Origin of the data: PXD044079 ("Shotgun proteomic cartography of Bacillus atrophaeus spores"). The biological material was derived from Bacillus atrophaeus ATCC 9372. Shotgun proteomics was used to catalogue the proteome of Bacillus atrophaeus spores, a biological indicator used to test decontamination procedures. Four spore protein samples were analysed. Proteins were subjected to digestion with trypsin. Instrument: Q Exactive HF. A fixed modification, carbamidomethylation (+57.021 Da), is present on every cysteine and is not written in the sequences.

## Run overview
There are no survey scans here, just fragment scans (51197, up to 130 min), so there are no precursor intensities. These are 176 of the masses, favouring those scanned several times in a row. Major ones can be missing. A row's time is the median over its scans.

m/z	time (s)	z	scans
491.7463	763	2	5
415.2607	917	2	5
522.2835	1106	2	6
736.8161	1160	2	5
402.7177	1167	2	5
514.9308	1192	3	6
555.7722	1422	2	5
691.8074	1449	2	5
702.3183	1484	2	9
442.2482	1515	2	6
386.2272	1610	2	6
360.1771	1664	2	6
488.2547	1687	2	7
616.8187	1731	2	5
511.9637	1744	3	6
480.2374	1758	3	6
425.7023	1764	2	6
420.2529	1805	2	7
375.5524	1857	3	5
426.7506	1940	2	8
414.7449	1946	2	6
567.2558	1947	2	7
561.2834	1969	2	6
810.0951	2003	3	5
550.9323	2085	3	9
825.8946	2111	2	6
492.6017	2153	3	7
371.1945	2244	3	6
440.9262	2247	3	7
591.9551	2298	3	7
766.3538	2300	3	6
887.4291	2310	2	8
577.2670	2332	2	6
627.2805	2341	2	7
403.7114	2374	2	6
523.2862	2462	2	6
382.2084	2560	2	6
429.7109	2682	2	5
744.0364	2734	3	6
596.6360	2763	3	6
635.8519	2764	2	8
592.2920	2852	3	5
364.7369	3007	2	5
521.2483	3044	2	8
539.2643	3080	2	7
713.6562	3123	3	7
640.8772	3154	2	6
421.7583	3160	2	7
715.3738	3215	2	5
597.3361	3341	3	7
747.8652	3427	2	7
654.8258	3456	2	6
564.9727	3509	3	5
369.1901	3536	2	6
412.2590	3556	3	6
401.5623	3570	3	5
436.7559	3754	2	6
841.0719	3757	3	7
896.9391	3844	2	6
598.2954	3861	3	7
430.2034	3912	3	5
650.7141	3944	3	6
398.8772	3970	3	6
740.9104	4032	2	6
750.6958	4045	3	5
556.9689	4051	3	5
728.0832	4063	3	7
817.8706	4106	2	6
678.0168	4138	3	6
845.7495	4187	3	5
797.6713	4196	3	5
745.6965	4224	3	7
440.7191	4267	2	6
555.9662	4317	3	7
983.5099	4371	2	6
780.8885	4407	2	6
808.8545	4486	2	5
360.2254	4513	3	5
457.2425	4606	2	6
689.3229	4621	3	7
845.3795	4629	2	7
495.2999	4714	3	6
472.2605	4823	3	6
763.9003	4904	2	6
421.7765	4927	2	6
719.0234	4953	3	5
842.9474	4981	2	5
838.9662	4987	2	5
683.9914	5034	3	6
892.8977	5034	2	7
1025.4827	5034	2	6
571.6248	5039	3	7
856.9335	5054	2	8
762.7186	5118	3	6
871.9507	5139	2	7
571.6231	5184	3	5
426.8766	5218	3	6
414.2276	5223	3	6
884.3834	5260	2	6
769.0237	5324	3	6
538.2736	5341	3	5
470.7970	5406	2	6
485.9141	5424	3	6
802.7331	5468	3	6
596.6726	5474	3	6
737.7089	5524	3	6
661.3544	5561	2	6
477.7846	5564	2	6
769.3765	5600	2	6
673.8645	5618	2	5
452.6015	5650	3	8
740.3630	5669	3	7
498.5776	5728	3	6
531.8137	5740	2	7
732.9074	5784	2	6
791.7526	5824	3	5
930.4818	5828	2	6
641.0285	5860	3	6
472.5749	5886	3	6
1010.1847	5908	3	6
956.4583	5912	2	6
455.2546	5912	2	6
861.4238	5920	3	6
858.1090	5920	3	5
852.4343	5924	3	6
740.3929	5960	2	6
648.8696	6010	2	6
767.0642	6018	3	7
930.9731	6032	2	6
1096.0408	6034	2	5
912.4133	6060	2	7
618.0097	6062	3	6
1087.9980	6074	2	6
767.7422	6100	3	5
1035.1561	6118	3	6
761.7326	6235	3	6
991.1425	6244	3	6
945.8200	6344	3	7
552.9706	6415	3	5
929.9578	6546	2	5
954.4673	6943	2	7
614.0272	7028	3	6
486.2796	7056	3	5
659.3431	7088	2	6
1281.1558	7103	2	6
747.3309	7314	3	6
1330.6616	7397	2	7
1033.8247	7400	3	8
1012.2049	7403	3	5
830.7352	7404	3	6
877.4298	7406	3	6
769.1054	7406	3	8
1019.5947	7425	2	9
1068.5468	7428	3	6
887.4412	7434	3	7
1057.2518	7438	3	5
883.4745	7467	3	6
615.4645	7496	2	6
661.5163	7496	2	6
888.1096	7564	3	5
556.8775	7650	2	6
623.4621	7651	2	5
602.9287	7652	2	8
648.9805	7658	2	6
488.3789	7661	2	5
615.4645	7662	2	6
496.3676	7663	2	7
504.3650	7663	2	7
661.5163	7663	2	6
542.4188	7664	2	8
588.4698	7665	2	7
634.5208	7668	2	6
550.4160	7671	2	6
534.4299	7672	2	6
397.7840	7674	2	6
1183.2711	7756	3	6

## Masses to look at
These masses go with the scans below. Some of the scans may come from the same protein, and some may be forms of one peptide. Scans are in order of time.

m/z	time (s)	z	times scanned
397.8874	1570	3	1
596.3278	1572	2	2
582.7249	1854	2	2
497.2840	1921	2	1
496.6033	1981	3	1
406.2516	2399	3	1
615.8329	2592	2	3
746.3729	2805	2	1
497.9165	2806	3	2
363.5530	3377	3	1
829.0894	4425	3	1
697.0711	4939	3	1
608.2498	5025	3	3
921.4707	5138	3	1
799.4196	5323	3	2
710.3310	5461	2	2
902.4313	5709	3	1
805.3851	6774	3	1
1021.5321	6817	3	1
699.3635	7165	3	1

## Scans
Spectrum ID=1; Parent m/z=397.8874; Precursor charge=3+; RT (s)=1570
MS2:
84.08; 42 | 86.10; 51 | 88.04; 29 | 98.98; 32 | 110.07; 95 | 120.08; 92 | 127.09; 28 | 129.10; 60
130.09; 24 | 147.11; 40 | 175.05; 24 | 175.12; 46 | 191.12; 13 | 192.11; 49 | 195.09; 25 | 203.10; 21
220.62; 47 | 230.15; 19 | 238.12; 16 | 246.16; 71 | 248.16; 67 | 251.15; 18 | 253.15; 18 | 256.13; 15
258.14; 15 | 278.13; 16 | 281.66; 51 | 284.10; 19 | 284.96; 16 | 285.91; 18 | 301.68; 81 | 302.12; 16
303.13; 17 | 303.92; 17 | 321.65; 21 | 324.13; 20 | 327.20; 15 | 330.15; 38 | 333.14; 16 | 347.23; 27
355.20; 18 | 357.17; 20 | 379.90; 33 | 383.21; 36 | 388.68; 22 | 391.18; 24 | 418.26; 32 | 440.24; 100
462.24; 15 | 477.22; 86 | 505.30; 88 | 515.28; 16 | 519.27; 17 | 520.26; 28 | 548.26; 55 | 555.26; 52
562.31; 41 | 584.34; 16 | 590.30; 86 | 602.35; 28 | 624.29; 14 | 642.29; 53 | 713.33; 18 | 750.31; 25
Interpretation: GPLHGGAPSAVTK
Probability: 99%
Protein: Citrate synthase (BATR1942_02320, A0ABM5LU94)
Matched peaks:
84.08: immonium K-NH3
86.10: immonium L/I
110.07: immonium H
127.09: a2
129.10: y1-H2O
130.09: y1-NH3
147.11: y1
230.15: y2-H2O
238.12: internal APS-H2O
248.16: y2
253.15: y5²⁺
256.13: internal APS
258.14: internal SAV
301.68: y6²⁺
347.23: y3
355.20: internal PSAV
418.26: y4
462.24: b5
505.30: y5
519.27: b6
562.31: a7
584.34: y6-H2O
590.30: b7
602.35: y6

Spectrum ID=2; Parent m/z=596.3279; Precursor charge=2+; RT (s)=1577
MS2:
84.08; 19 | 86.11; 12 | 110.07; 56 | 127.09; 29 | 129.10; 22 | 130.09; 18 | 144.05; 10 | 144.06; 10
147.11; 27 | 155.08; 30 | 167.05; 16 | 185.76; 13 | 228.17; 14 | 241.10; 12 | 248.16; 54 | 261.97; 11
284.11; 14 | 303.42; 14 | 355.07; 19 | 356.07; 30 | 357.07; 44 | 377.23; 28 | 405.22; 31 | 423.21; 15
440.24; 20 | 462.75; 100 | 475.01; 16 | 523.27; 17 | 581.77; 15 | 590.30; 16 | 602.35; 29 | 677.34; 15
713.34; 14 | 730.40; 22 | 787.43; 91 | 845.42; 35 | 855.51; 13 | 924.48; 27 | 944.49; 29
The same neutral mass as scan 1, at another charge and at about the same time. Shared peaks include that scan's b7, y1, y2 and y6.
Interpretation: GPLHGGAPSAVTK
Probability: 99%
Protein: Citrate synthase (BATR1942_02320, A0ABM5LU94)
Matched peaks:
84.08: immonium K-NH3
110.07: immonium H
127.09: a2
129.10: y1-H2O
130.09: y1-NH3
147.11: y1
155.08: b2
248.16: y2
377.23: a4
405.22: b4
423.21: b10²⁺
462.75: y10²⁺
523.27: b12²⁺
590.30: b7
602.35: y6
730.40: y8
787.43: y9
845.42: b10
924.48: y10
944.49: b11

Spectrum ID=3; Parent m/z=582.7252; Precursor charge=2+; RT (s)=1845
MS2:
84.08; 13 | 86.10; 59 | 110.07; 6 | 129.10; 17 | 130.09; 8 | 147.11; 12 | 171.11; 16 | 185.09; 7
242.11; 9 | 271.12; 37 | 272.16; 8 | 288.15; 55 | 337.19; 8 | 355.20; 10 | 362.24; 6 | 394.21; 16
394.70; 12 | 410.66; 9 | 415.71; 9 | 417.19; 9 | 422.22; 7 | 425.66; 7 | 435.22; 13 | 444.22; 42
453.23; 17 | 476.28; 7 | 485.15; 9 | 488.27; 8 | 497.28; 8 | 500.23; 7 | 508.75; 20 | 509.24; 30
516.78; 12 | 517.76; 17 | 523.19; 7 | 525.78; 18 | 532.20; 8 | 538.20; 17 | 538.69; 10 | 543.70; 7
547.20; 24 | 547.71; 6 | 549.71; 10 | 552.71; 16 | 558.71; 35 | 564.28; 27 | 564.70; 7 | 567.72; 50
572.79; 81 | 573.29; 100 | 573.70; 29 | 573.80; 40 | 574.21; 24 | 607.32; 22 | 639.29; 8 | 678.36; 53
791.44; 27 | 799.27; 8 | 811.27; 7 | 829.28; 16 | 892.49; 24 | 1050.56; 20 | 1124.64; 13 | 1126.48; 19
Interpretation: no confident match
Several fragments fit a peptide of similar m/z: IGTTLAMNSKK, 2+, precursor 582.33. Ions: y1 147.11, b2 171.11, b3 272.16, y3 362.24, y4 476.28, y5 607.32, y6 678.36, y7 791.44, y8 892.49, y10 1050.56

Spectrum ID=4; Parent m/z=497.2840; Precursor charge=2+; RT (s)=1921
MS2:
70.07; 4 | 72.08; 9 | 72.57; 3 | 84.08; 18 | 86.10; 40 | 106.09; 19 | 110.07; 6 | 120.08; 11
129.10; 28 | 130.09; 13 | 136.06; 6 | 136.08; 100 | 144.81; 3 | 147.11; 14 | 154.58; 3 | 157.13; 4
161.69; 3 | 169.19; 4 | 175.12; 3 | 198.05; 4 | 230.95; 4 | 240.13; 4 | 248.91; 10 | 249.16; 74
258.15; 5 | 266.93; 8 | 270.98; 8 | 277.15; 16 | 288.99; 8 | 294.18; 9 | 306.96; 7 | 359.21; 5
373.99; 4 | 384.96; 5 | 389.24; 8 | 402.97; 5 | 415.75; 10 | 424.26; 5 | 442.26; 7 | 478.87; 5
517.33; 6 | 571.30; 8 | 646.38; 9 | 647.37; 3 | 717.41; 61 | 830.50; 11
Interpretation: YLAEKLEK
Probability: 99%
Protein: Citrate synthase (BATR1942_02320, A0ABM5LU94)
Matched peaks:
84.08: immonium K-NH3
86.10: immonium L/I
129.10: y1-H2O
130.09: y1-NH3
136.08: immonium Y
147.11: y1
249.16: a2
258.15: y2-H2O
277.15: b2
359.21: y6²⁺
389.24: y3
415.75: y7²⁺
442.26: internal LAEK
517.33: y4
646.38: y5
717.41: y6
830.50: y7

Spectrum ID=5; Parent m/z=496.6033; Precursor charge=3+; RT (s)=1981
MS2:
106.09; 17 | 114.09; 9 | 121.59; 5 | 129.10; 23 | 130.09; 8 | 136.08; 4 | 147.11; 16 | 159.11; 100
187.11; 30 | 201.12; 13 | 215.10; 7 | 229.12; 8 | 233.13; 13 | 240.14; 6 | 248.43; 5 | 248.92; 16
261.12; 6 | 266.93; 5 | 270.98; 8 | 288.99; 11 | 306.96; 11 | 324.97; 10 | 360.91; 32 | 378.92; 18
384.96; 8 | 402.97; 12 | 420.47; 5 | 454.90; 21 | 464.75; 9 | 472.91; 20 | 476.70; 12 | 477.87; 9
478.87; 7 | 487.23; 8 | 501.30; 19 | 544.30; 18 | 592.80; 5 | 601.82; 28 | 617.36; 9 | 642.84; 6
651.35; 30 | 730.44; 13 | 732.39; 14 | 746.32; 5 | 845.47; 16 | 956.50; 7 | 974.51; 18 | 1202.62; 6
Interpretation: SVVDIEDTKPKEK
Probability: 99%
Protein: Morphogenetic protein associated with SpoVID (BATR1942_11685, A0ABM5LZM1)
Matched peaks:
129.10: y1-H2O
130.09: y1-NH3
147.11: y1
159.11: a2
187.11: b2
201.12: internal DI-CO
215.10: internal VD
229.12: internal DI
501.30: y4
544.30: y9²⁺
601.82: y10²⁺
642.84: y11-NH3²⁺
651.35: y11²⁺
730.44: y6
845.47: y7
956.50: y8-H2O
974.51: y8
1202.62: y10

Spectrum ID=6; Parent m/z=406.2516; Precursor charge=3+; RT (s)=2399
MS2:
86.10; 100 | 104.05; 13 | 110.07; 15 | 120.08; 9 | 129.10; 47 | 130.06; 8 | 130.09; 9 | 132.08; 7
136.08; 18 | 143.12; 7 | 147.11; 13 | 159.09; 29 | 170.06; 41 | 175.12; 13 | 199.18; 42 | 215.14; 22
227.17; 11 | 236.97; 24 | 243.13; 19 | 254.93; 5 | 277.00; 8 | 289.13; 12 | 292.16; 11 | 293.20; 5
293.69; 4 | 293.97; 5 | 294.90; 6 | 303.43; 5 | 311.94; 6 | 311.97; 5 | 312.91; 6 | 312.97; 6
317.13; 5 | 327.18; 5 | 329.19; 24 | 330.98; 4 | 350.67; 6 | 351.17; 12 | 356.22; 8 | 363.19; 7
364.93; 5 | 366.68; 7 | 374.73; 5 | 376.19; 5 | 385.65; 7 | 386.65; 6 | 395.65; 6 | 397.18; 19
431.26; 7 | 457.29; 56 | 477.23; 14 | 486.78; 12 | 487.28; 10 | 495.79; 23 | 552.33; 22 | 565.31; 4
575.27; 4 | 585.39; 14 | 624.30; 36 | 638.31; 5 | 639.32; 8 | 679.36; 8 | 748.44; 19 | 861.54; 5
Interpretation: LLEIYKPGRK
Probability: 99%
Protein: Citrate synthase (BATR1942_02320, A0ABM5LU94)
Matched peaks:
86.10: immonium L/I
129.10: y1-H2O
130.09: y1-NH3
136.08: immonium Y
147.11: y1
199.18: a2
215.14: internal LE-CO
227.17: b2
243.13: internal LE
292.16: internal YK
293.20: y5²⁺
356.22: b3
374.73: y6²⁺
431.26: y7²⁺
457.29: y4
486.78: y8-H2O²⁺
487.28: y8-NH3²⁺
495.79: y8²⁺
552.33: y9²⁺
585.39: y5
748.44: y6

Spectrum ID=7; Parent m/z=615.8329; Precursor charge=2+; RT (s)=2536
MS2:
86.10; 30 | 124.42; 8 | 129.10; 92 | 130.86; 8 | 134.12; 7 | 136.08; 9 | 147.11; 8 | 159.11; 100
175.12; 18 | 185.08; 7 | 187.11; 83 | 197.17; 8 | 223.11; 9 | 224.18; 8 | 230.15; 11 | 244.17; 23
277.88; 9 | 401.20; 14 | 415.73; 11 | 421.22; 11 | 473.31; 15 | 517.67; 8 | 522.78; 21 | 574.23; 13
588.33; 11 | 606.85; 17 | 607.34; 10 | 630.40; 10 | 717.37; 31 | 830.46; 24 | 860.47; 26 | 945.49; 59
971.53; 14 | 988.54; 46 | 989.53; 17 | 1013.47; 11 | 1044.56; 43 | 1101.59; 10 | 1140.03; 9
Against scan 5, this peptide measures about 257.14 Da lighter. The peaks in common include scan 5's b2 and y1. Moved by the same mass, divided by the ion's charge: scan 5's y4 to 244.17 (y2 here), y6 to 473.31 (y4 here), y7 to 588.33 (y5 here), y8 to 717.37 (y6 here), y9²⁺ to 415.73 (y7²⁺ here).
Interpretation: SVVDIEDTKPK
Probability: 99%
Protein: Morphogenetic protein associated with SpoVID (BATR1942_11685, A0ABM5LZM1)
Matched peaks:
86.10: immonium L/I
129.10: y1-H2O
147.11: y1
159.11: a2
187.11: b2
230.15: internal TK
244.17: y2
401.20: b4
415.73: y7²⁺
473.31: y4
522.78: y9²⁺
588.33: y5
717.37: y6
830.46: y7
945.49: y8
1044.56: y9

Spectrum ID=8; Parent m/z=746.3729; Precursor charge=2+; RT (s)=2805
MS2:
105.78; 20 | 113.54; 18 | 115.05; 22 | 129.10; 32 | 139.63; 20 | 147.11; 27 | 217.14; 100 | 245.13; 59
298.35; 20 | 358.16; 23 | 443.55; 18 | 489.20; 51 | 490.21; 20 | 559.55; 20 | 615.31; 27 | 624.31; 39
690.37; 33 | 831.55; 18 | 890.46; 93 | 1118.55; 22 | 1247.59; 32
Interpretation: MLEDIAEKSQAEK
Probability: 99%
Protein: Citrate synthase (BATR1942_02320, A0ABM5LU94)
Matched peaks:
129.10: y1-H2O
147.11: y1
217.14: a2
245.13: b2
358.16: internal LED
489.20: b4
615.31: y11-H2O²⁺
624.31: y11²⁺
690.37: y6
890.46: y8
1118.55: y10
1247.59: y11

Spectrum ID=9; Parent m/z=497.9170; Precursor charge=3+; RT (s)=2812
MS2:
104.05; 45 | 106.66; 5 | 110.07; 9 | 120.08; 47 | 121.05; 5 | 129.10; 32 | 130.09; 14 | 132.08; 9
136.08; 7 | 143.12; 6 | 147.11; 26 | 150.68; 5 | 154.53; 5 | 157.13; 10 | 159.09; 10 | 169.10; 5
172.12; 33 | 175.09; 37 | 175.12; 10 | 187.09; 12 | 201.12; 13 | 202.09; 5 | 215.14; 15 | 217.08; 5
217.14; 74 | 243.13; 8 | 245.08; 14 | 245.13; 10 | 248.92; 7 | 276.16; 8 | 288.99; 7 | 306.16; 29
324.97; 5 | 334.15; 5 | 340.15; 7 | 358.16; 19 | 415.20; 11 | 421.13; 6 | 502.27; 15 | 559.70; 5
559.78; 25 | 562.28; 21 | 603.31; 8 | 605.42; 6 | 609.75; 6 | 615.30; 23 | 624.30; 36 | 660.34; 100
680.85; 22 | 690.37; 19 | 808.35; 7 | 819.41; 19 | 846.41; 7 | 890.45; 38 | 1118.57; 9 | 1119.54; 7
The same neutral mass as scan 8, at another charge and at about the same time. The peaks in common include scan 8's b2, y1, y6, y8, y10 and y11²⁺.
Interpretation: MLEDIAEKSQAEK
Probability: 99%
Protein: Citrate synthase (BATR1942_02320, A0ABM5LU94)
Matched peaks:
104.05: immonium M
129.10: y1-H2O
130.09: y1-NH3
147.11: y1
215.14: internal LE-CO
217.08: internal ED-CO
217.14: a2
243.13: internal LE
245.08: internal ED
245.13: b2
276.16: y2
340.15: internal LED-H2O
358.16: internal LED
502.27: y9²⁺
559.78: y10²⁺
562.28: y5
615.30: y11-H2O²⁺
624.30: y11²⁺
680.85: y12²⁺
690.37: y6
819.41: y7
890.45: y8
1118.57: y10

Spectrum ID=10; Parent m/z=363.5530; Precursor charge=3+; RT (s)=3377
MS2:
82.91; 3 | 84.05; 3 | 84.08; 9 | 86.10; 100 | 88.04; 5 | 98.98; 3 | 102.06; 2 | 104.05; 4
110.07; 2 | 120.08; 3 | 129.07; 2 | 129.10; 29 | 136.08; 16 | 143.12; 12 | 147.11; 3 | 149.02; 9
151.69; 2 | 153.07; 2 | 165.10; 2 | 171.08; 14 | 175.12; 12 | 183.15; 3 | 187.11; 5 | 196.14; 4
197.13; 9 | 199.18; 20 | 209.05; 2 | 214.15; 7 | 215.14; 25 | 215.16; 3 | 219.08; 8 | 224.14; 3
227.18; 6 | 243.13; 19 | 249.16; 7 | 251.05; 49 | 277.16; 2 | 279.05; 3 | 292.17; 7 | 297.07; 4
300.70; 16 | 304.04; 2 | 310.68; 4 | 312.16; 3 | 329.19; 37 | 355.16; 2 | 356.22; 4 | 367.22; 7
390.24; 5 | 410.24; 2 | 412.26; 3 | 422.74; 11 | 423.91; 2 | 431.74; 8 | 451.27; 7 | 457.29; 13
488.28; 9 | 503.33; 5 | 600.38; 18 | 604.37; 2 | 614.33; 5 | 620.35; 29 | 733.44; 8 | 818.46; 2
Compared with scan 6, the neutral mass is about 128.10 Da lighter. The peaks in common include scan 6's b2 and b3. Shifted by that mass, divided by the ion's charge: scan 6's y4 to 329.19 (y3 here), y5 to 457.29 (y4 here), y6 to 620.35 (y5 here), y6²⁺ to 310.68 (y5²⁺ here), y7²⁺ to 367.22 (y6²⁺ here).
Interpretation: LLEIYKPGR
Probability: 99%
Protein: Citrate synthase (BATR1942_02320, A0ABM5LU94)
Matched peaks:
84.05: immonium E-H2O
84.08: immonium K-NH3
86.10: immonium L/I
102.06: immonium E
136.08: immonium Y
165.10: y3²⁺
175.12: y1
199.18: a2
215.14: internal LE-CO
227.18: b2
243.13: internal LE
249.16: internal IY-CO
277.16: internal IY
292.17: internal YK
310.68: y5²⁺
312.16: y3-NH3
329.19: y3
356.22: b3
367.22: y6²⁺
422.74: y7-H2O²⁺
431.74: y7²⁺
457.29: y4
488.28: y8²⁺
620.35: y5
733.44: y6

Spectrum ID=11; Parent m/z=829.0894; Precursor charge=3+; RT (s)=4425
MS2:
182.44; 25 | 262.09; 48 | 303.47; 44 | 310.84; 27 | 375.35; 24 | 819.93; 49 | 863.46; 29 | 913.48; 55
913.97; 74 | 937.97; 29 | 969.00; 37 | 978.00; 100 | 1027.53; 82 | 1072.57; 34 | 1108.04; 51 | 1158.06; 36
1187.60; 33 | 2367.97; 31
Interpretation: GITCVETSISHIDGEKGHLIYR
Probability: 90%
Protein: Citrate synthase (BATR1942_02320, A0ABM5LU94)
Matched peaks:
262.09: internal TC
913.48: y16²⁺
969.00: y17-H2O²⁺
978.00: y17²⁺
1027.53: y18²⁺
1072.57: y9
1158.06: y20²⁺
1187.60: y10

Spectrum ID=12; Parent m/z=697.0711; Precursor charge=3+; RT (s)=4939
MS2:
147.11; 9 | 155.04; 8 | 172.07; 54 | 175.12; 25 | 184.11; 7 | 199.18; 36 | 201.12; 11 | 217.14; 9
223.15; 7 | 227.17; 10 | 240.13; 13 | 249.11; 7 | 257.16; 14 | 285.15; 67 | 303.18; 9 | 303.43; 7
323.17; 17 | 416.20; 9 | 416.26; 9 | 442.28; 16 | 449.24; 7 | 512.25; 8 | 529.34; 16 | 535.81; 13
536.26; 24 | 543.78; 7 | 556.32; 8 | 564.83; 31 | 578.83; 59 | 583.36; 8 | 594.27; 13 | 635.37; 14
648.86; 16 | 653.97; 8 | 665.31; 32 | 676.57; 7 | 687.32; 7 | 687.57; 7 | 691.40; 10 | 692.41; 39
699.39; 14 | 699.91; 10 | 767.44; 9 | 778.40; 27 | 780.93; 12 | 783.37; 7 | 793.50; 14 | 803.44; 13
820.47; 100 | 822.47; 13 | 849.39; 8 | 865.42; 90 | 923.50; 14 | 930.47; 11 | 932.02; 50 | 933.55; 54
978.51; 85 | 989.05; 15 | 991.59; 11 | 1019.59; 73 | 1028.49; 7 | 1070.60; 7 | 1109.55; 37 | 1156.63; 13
Interpretation: LIAERPLPEHIQYLIQR
Probability: 99%
Protein: Citrate synthase (BATR1942_02320, A0ABM5LU94)
Matched peaks:
175.12: y1
199.18: a2
227.17: b2
303.18: y2
416.26: y3
529.34: y4
535.81: y8²⁺
578.83: b10²⁺
583.36: b5
635.37: b11²⁺
648.86: y10²⁺
692.41: y5
699.39: b12²⁺
780.93: b13²⁺
793.50: b7
803.44: y6-NH3
820.47: y6
923.50: y15-NH3²⁺
932.02: y15²⁺
933.55: y7
991.59: a9
1019.59: b9
1070.60: y8

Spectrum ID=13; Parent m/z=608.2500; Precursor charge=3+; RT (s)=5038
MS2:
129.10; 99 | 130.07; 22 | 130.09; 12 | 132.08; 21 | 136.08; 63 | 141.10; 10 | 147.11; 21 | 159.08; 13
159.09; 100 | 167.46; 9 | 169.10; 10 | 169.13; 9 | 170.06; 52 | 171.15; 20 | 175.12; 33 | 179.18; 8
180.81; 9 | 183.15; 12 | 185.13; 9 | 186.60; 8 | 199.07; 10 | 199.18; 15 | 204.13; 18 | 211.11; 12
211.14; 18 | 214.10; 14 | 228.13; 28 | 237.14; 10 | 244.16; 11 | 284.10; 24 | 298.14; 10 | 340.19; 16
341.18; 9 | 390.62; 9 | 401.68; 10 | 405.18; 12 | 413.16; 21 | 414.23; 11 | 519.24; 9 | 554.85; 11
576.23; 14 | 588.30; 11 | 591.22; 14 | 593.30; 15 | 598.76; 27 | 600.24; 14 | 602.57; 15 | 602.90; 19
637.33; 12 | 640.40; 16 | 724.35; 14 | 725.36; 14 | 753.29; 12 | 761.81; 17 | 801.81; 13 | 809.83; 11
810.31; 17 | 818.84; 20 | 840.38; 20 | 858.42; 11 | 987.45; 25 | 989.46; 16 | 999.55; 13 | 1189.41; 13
Interpretation: no confident match

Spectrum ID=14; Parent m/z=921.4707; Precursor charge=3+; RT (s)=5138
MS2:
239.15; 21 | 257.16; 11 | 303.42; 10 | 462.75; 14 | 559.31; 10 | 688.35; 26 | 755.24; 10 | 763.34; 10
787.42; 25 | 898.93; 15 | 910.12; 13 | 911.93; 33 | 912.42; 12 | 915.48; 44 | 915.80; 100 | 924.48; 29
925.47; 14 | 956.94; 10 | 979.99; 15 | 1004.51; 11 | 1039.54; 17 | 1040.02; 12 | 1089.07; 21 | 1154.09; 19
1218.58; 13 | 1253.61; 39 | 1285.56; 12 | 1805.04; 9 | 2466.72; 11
Interpretation: QKAEEVAGNDRDLDLALHVEAEAIR
Probability: 90%
Protein: Citrate synthase (BATR1942_02320, A0ABM5LU94)
Matched peaks:
239.15: b2-H2O
257.16: b2
462.75: y8²⁺
559.31: y5
688.35: y6
787.42: y7
915.48: precursor-H2O³⁺
915.80: precursor-NH3³⁺
924.48: y8
979.99: b18-NH3²⁺
1039.54: y19²⁺
1089.07: y20²⁺
1253.61: y23²⁺

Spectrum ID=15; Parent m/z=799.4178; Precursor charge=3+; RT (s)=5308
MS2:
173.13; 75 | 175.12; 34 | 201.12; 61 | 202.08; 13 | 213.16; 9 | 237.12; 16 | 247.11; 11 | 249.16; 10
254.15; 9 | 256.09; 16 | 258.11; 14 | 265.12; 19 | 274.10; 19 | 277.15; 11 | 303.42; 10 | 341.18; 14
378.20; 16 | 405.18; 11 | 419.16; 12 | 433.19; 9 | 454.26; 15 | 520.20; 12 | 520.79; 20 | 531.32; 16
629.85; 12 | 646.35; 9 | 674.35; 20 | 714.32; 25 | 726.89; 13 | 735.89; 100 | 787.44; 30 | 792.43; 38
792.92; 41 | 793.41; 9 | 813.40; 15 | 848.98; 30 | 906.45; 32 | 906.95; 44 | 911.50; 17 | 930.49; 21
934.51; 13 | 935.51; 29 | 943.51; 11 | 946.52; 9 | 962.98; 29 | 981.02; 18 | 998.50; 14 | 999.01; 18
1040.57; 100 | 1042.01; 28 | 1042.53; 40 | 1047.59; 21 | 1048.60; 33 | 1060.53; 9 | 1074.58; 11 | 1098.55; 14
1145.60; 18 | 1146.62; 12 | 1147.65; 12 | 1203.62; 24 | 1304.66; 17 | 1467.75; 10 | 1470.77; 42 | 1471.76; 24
Interpretation: TVISALGEASYTYPPKTEEAIR
Probability: 99%
Protein: Citrate synthase (BATR1942_02320, A0ABM5LU94)
Matched peaks:
173.13: a2
175.12: y1
201.12: b2
258.11: internal GEA
454.26: b5-H2O
520.79: y9²⁺
793.41: precursor-H2O³⁺
813.40: y14²⁺
906.45: y16²⁺
906.95: y16²⁺ iso1
943.51: y8
962.98: y17²⁺
998.50: y18²⁺
1040.57: y9
1042.01: y19²⁺
1098.55: y20²⁺
1203.62: y10
1304.66: y11
1467.75: y12
Another precursor seems to contribute: DGTYTYLLPDIAYHKDKLDR, 3+, precursor 799.75. Ions: b3 274.10, y4 531.32, y5 646.35, y7 911.50

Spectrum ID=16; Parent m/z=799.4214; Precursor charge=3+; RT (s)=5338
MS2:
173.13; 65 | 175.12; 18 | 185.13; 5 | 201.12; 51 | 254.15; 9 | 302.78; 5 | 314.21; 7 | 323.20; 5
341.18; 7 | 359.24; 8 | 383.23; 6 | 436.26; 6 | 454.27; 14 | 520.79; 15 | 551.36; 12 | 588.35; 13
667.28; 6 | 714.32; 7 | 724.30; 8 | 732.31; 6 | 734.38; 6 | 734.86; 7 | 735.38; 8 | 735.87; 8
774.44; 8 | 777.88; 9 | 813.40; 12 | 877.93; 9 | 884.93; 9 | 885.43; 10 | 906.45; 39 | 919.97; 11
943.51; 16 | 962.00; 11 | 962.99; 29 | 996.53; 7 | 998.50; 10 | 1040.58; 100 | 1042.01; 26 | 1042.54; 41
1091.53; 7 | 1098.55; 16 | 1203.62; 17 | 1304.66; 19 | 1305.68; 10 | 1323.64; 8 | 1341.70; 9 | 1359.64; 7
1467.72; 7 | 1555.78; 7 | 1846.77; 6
The same precursor as scan 15. Shared peaks include that scan's y11, y12, y14²⁺, y16²⁺, y17²⁺, y18²⁺, y19²⁺ and y20²⁺.
Interpretation: TVISALGEASYTYPPKTEEAIR
Probability: 90%
Protein: Citrate synthase (BATR1942_02320, A0ABM5LU94)
Matched peaks:
173.13: a2
175.12: y1
185.13: internal AL
201.12: b2
314.21: b3
323.20: internal PPK
359.24: y3
383.23: b4-H2O
454.27: b5-H2O
520.79: y9²⁺
734.38: y12²⁺
777.88: y13²⁺
813.40: y14²⁺
877.93: y15²⁺
906.45: y16²⁺
943.51: y8
962.99: y17²⁺
998.50: y18²⁺
1040.58: y9
1042.01: y19²⁺
1098.55: y20²⁺
1203.62: y10
1304.66: y11
1467.72: y12

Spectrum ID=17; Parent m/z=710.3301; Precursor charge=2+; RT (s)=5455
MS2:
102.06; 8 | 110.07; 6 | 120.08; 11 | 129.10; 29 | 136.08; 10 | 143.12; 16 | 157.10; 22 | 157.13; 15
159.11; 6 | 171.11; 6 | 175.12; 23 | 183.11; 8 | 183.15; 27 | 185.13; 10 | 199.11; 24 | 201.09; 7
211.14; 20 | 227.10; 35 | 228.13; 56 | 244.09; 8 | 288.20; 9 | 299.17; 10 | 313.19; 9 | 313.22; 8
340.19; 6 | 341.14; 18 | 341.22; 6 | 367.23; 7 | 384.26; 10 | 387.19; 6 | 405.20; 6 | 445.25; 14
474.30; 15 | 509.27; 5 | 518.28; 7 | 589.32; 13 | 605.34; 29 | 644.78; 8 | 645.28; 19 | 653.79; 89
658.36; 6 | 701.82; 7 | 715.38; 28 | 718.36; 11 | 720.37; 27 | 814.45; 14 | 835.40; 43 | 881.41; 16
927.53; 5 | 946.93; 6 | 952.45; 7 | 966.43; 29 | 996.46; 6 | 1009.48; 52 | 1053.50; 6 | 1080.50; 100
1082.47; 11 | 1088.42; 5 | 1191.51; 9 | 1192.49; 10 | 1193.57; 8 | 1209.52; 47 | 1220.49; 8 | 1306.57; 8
Interpretation: LPENMDDMSVLR
Probability: 90%
Protein: Citrate synthase (BATR1942_02320, A0ABM5LU94)
Matched peaks:
102.06: immonium E
175.12: y1
183.15: a2
199.11: internal PE-CO
211.14: b2
227.10: internal PE
244.09: internal EN
288.20: y2
340.19: b3
341.14: internal PEN
474.30: y4
605.34: y5
644.78: y11-H2O²⁺
645.28: y11-NH3²⁺
653.79: y11²⁺
701.82: precursor-NH3²⁺
720.37: y6
835.40: y7
966.43: y8
1191.51: y10-H2O
1192.49: y10-NH3
1209.52: y10
1306.57: y11
Another precursor seems to contribute: GVALAGAYEALEEK, 2+, precursor 710.87. Ions: b2 157.10, b3 228.13, b4 341.22, y3 405.20, y4 518.28, y5 589.32, y6 718.36, y8 952.45, y9 1009.48

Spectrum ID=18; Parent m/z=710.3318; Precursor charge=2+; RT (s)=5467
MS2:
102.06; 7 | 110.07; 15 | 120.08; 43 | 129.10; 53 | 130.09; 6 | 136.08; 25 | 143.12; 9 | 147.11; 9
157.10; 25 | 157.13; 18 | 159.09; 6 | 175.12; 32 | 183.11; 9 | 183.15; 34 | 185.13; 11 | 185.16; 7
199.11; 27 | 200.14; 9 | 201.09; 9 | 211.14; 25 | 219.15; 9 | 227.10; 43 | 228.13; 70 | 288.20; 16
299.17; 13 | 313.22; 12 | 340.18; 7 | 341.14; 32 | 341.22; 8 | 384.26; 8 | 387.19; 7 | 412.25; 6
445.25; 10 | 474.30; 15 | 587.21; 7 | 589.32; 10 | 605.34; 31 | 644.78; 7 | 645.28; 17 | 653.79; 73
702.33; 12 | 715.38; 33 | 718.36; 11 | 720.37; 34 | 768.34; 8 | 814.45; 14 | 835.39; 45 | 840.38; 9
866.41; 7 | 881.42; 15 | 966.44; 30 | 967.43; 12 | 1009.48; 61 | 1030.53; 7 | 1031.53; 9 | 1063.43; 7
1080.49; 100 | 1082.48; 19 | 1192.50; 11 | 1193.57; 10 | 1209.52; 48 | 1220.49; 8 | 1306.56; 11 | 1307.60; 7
Same precursor as scan 17 and at about the same time. The peaks in common include scan 17's y4, y5, y6, y7, y8, y10, y11 and y11²⁺.
Interpretation: LPENMDDMSVLR
Probability: 99%
Protein: Citrate synthase (BATR1942_02320, A0ABM5LU94)
Matched peaks:
102.06: immonium E
175.12: y1
183.15: a2
199.11: internal PE-CO
211.14: b2
227.10: internal PE
288.20: y2
340.18: b3
341.14: internal PEN
474.30: y4
587.21: internal PENMD
605.34: y5
644.78: y11-H2O²⁺
645.28: y11-NH3²⁺
653.79: y11²⁺
720.37: y6
835.39: y7
966.44: y8
1080.49: y9
1192.50: y10-NH3
1209.52: y10
1306.56: y11
Another precursor seems to contribute: GVALAGAYEALEEK, 2+, precursor 710.87. Ions: y1 147.11, b2 157.10, b3 228.13, b4 341.22, y5 589.32, y6 718.36, y7 881.42, y9 1009.48

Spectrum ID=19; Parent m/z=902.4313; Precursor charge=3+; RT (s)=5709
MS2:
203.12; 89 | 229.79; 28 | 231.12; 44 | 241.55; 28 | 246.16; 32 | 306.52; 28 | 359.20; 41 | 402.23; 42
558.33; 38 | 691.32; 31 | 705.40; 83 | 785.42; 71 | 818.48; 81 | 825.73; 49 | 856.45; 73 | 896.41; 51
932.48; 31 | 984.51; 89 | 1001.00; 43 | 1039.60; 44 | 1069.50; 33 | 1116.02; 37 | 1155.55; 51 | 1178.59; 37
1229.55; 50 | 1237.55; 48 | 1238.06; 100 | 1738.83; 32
Interpretation: MVGWCAHVLEQSEN[Deamidated]NMIFRPSAK
Probability: 45%
Other possibilities: MVGWCAHVLEQSENN[Deamidated]MIFRPSAK - 25%; MVGWCAHVLEQSENNMIFRPSAK at M+1 - 15%
The 1 Da shift has two readings: isotope or deamidation.
Protein: Citrate synthase (BATR1942_02320, A0ABM5LU94)
Matched peaks (first sequence):
203.12: a2
231.12: b2
402.23: y4
558.33: y5
705.40: y6
818.48: y7
896.41: precursor-H2O³⁺
932.48: y16²⁺
1001.00: y17²⁺
1178.59: y10
1229.55: y21-NH3²⁺
1238.06: y21²⁺

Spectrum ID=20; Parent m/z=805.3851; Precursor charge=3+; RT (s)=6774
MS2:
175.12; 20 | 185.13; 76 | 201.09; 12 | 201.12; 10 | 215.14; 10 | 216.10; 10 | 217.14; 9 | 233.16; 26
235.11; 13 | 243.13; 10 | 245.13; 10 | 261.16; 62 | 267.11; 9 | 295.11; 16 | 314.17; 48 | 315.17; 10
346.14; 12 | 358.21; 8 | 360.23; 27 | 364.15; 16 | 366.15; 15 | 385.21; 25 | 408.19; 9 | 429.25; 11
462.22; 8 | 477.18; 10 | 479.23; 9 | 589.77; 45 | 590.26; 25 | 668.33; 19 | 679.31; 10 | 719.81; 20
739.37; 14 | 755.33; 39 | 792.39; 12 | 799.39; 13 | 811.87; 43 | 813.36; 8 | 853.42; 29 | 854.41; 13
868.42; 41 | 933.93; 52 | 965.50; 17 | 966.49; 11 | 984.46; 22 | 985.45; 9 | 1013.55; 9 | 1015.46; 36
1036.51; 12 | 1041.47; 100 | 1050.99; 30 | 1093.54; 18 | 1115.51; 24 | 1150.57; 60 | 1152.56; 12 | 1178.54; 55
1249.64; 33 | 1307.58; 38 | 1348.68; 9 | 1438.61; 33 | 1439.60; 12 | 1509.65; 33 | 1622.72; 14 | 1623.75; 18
Interpretation: ALEAYMILAMEHGMNASTFSAR
Probability: 99%
Protein: Citrate synthase (BATR1942_02320, A0ABM5LU94)
Matched peaks:
175.12: y1
185.13: b2
201.09: internal EA
215.14: internal LE-CO
217.14: internal MI-CO
235.11: internal AY
243.13: internal LE
245.13: internal MI
295.11: internal YM
314.17: b3
346.14: internal EAY-H2O
358.21: internal MIL
364.15: internal EAY
366.15: internal AYM
385.21: b4
408.19: internal YMI
429.25: internal MILA
479.23: internal AYMI
589.77: y11²⁺
668.33: y6
679.31: b6
719.81: y13²⁺
739.37: y7
755.33: y14²⁺
792.39: b7
799.39: precursor-H2O³⁺
811.87: y15²⁺
853.42: y8
868.42: y16²⁺
933.93: y17²⁺
984.46: y9
1015.46: y18²⁺
1041.47: y10
1050.99: y19²⁺
1115.51: y20²⁺
1178.54: y11
1307.58: y12
1438.61: y13
1509.65: y14
1622.72: y15
Another precursor seems to contribute: LFVVGGAGSLFVDEAK, 2+, precursor 804.93. Ions: b2 261.16, b3 360.23, y4 462.22, y9 965.50, y11 1093.54, y12 1150.57, y13 1249.64

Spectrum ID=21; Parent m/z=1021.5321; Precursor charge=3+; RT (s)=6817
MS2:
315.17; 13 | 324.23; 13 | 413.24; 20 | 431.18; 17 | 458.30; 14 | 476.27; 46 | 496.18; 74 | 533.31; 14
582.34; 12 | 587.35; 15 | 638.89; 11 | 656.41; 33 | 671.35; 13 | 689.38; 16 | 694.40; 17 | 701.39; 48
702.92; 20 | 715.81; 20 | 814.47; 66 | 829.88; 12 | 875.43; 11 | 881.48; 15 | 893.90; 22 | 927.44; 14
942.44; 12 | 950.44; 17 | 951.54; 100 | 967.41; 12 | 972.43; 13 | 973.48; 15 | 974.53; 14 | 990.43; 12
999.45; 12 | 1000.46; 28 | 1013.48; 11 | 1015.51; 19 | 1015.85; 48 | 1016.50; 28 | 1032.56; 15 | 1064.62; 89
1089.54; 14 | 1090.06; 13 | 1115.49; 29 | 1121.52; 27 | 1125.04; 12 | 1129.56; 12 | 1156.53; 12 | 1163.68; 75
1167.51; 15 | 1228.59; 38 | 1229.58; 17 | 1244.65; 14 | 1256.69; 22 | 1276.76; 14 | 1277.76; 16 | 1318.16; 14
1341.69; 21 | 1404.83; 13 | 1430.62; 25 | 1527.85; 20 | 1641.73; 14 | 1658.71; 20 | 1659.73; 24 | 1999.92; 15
Interpretation: KGELTNNQDDISDLDQIVLHLNEVAIR
Probability: 99%
Protein: DUF2577 domain-containing protein (BATR1942_06425, A0ABM5LWK1)
Matched peaks:
315.17: b3
413.24: internal EVAI
431.18: internal DDIS
458.30: y4
476.27: y8²⁺
582.34: y10²⁺
587.35: y5
638.89: y11²⁺
694.40: y12-NH3²⁺
701.39: y6
702.92: y12²⁺
715.81: b13²⁺
814.47: y7
829.88: b15²⁺
893.90: b16²⁺
950.44: b17²⁺
951.54: y8
974.53: y17²⁺
1000.46: b9
1015.51: precursor-H2O³⁺
1015.85: precursor-NH3³⁺
1064.62: y9
1115.49: b10
1125.04: b20²⁺
1163.68: y10
1228.59: b11
1276.76: y11
1277.76: y11 iso1
1318.16: y23²⁺
1404.83: y12
1430.62: b13
1641.73: b15-NH3
1658.71: b15
1659.73: b15 iso1

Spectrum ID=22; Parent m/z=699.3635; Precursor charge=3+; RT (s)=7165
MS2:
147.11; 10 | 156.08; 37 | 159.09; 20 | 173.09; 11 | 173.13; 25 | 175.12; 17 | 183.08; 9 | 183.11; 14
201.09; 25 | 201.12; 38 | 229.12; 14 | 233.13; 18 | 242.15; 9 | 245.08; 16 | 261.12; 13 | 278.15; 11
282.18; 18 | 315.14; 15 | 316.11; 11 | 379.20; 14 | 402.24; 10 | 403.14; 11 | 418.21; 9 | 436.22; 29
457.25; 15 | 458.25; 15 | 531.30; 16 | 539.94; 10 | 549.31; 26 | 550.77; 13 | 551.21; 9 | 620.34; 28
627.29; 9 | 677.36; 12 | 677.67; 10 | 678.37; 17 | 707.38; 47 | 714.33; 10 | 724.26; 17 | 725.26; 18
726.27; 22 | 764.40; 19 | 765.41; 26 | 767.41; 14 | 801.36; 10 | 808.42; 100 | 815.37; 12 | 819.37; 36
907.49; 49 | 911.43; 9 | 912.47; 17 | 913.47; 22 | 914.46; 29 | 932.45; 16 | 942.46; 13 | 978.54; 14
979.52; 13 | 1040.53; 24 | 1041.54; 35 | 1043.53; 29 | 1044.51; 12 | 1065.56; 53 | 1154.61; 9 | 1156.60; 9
Interpretation: VTVSTESDLVSAVTSALGTMK
Probability: 99%
Protein: Citrate synthase (BATR1942_02320, A0ABM5LU94)
Matched peaks:
147.11: y1
173.13: a2
183.11: b2-H2O
201.12: b2
229.12: internal DL
242.15: internal ALG
261.12: y2-NH3
278.15: y2
282.18: b3-H2O
379.20: y3
418.21: y4-H2O
436.22: y4
549.31: y5
620.34: y6
707.38: y7
801.36: b8-H2O
808.42: y8
819.37: b8
907.49: y9
932.45: b9
1065.56: y11

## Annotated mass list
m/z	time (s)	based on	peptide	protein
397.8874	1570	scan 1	GPLHGGAPSAVTK	Citrate synthase (A0ABM5LU94)
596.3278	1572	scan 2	GPLHGGAPSAVTK	Citrate synthase (A0ABM5LU94)
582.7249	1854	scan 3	unknown	-
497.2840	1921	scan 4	YLAEKLEK	Citrate synthase (A0ABM5LU94)
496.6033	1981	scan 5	SVVDIEDTKPKEK	Morphogenetic protein associated with SpoVID (A0ABM5LZM1)
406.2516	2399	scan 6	LLEIYKPGRK	Citrate synthase (A0ABM5LU94)
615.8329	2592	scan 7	SVVDIEDTKPK	Morphogenetic protein associated with SpoVID (A0ABM5LZM1)
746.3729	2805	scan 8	MLEDIAEKSQAEK	Citrate synthase (A0ABM5LU94)
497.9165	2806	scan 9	MLEDIAEKSQAEK	Citrate synthase (A0ABM5LU94)
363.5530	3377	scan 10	LLEIYKPGR	Citrate synthase (A0ABM5LU94)
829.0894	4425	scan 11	GITCVETSISHIDGEKGHLIYR	Citrate synthase (A0ABM5LU94)
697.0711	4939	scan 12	LIAERPLPEHIQYLIQR	Citrate synthase (A0ABM5LU94)
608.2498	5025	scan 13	unknown	-
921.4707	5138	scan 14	QKAEEVAGNDRDLDLALHVEAEAIR	Citrate synthase (A0ABM5LU94)
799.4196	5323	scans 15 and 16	TVISALGEASYTYPPKTEEAIR	Citrate synthase (A0ABM5LU94)
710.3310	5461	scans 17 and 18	LPENMDDMSVLR	Citrate synthase (A0ABM5LU94)
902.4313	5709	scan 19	MVGWCAHVLEQSEN[Deamidated]NMIFRPSAK (uncertain)	Citrate synthase (A0ABM5LU94)
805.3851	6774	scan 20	ALEAYMILAMEHGMNASTFSAR	Citrate synthase (A0ABM5LU94)
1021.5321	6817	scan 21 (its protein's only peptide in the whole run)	KGELTNNQDDISDLDQIVLHLNEVAIR	DUF2577 domain-containing protein (A0ABM5LWK1) (rests on one peptide)
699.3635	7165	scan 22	VTVSTESDLVSAVTSALGTMK	Citrate synthase (A0ABM5LU94)

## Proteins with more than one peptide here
- Scans 1, 2, 4, 6, 8, 9, 10, 11, 12, 14, 15, 16, 17, 18, 19, 20 and 22: 13 peptides of Citrate synthase (BATR1942_02320, A0ABM5LU94). These scans cover residues 8-29, 67-117, 167-243, 267-301 and 333-355 of its 362 residues.
- Scans 5 and 7: 2 peptides of Morphogenetic protein associated with SpoVID (BATR1942_11685, A0ABM5LZM1). These scans cover residues 82-94 of its 405 residues.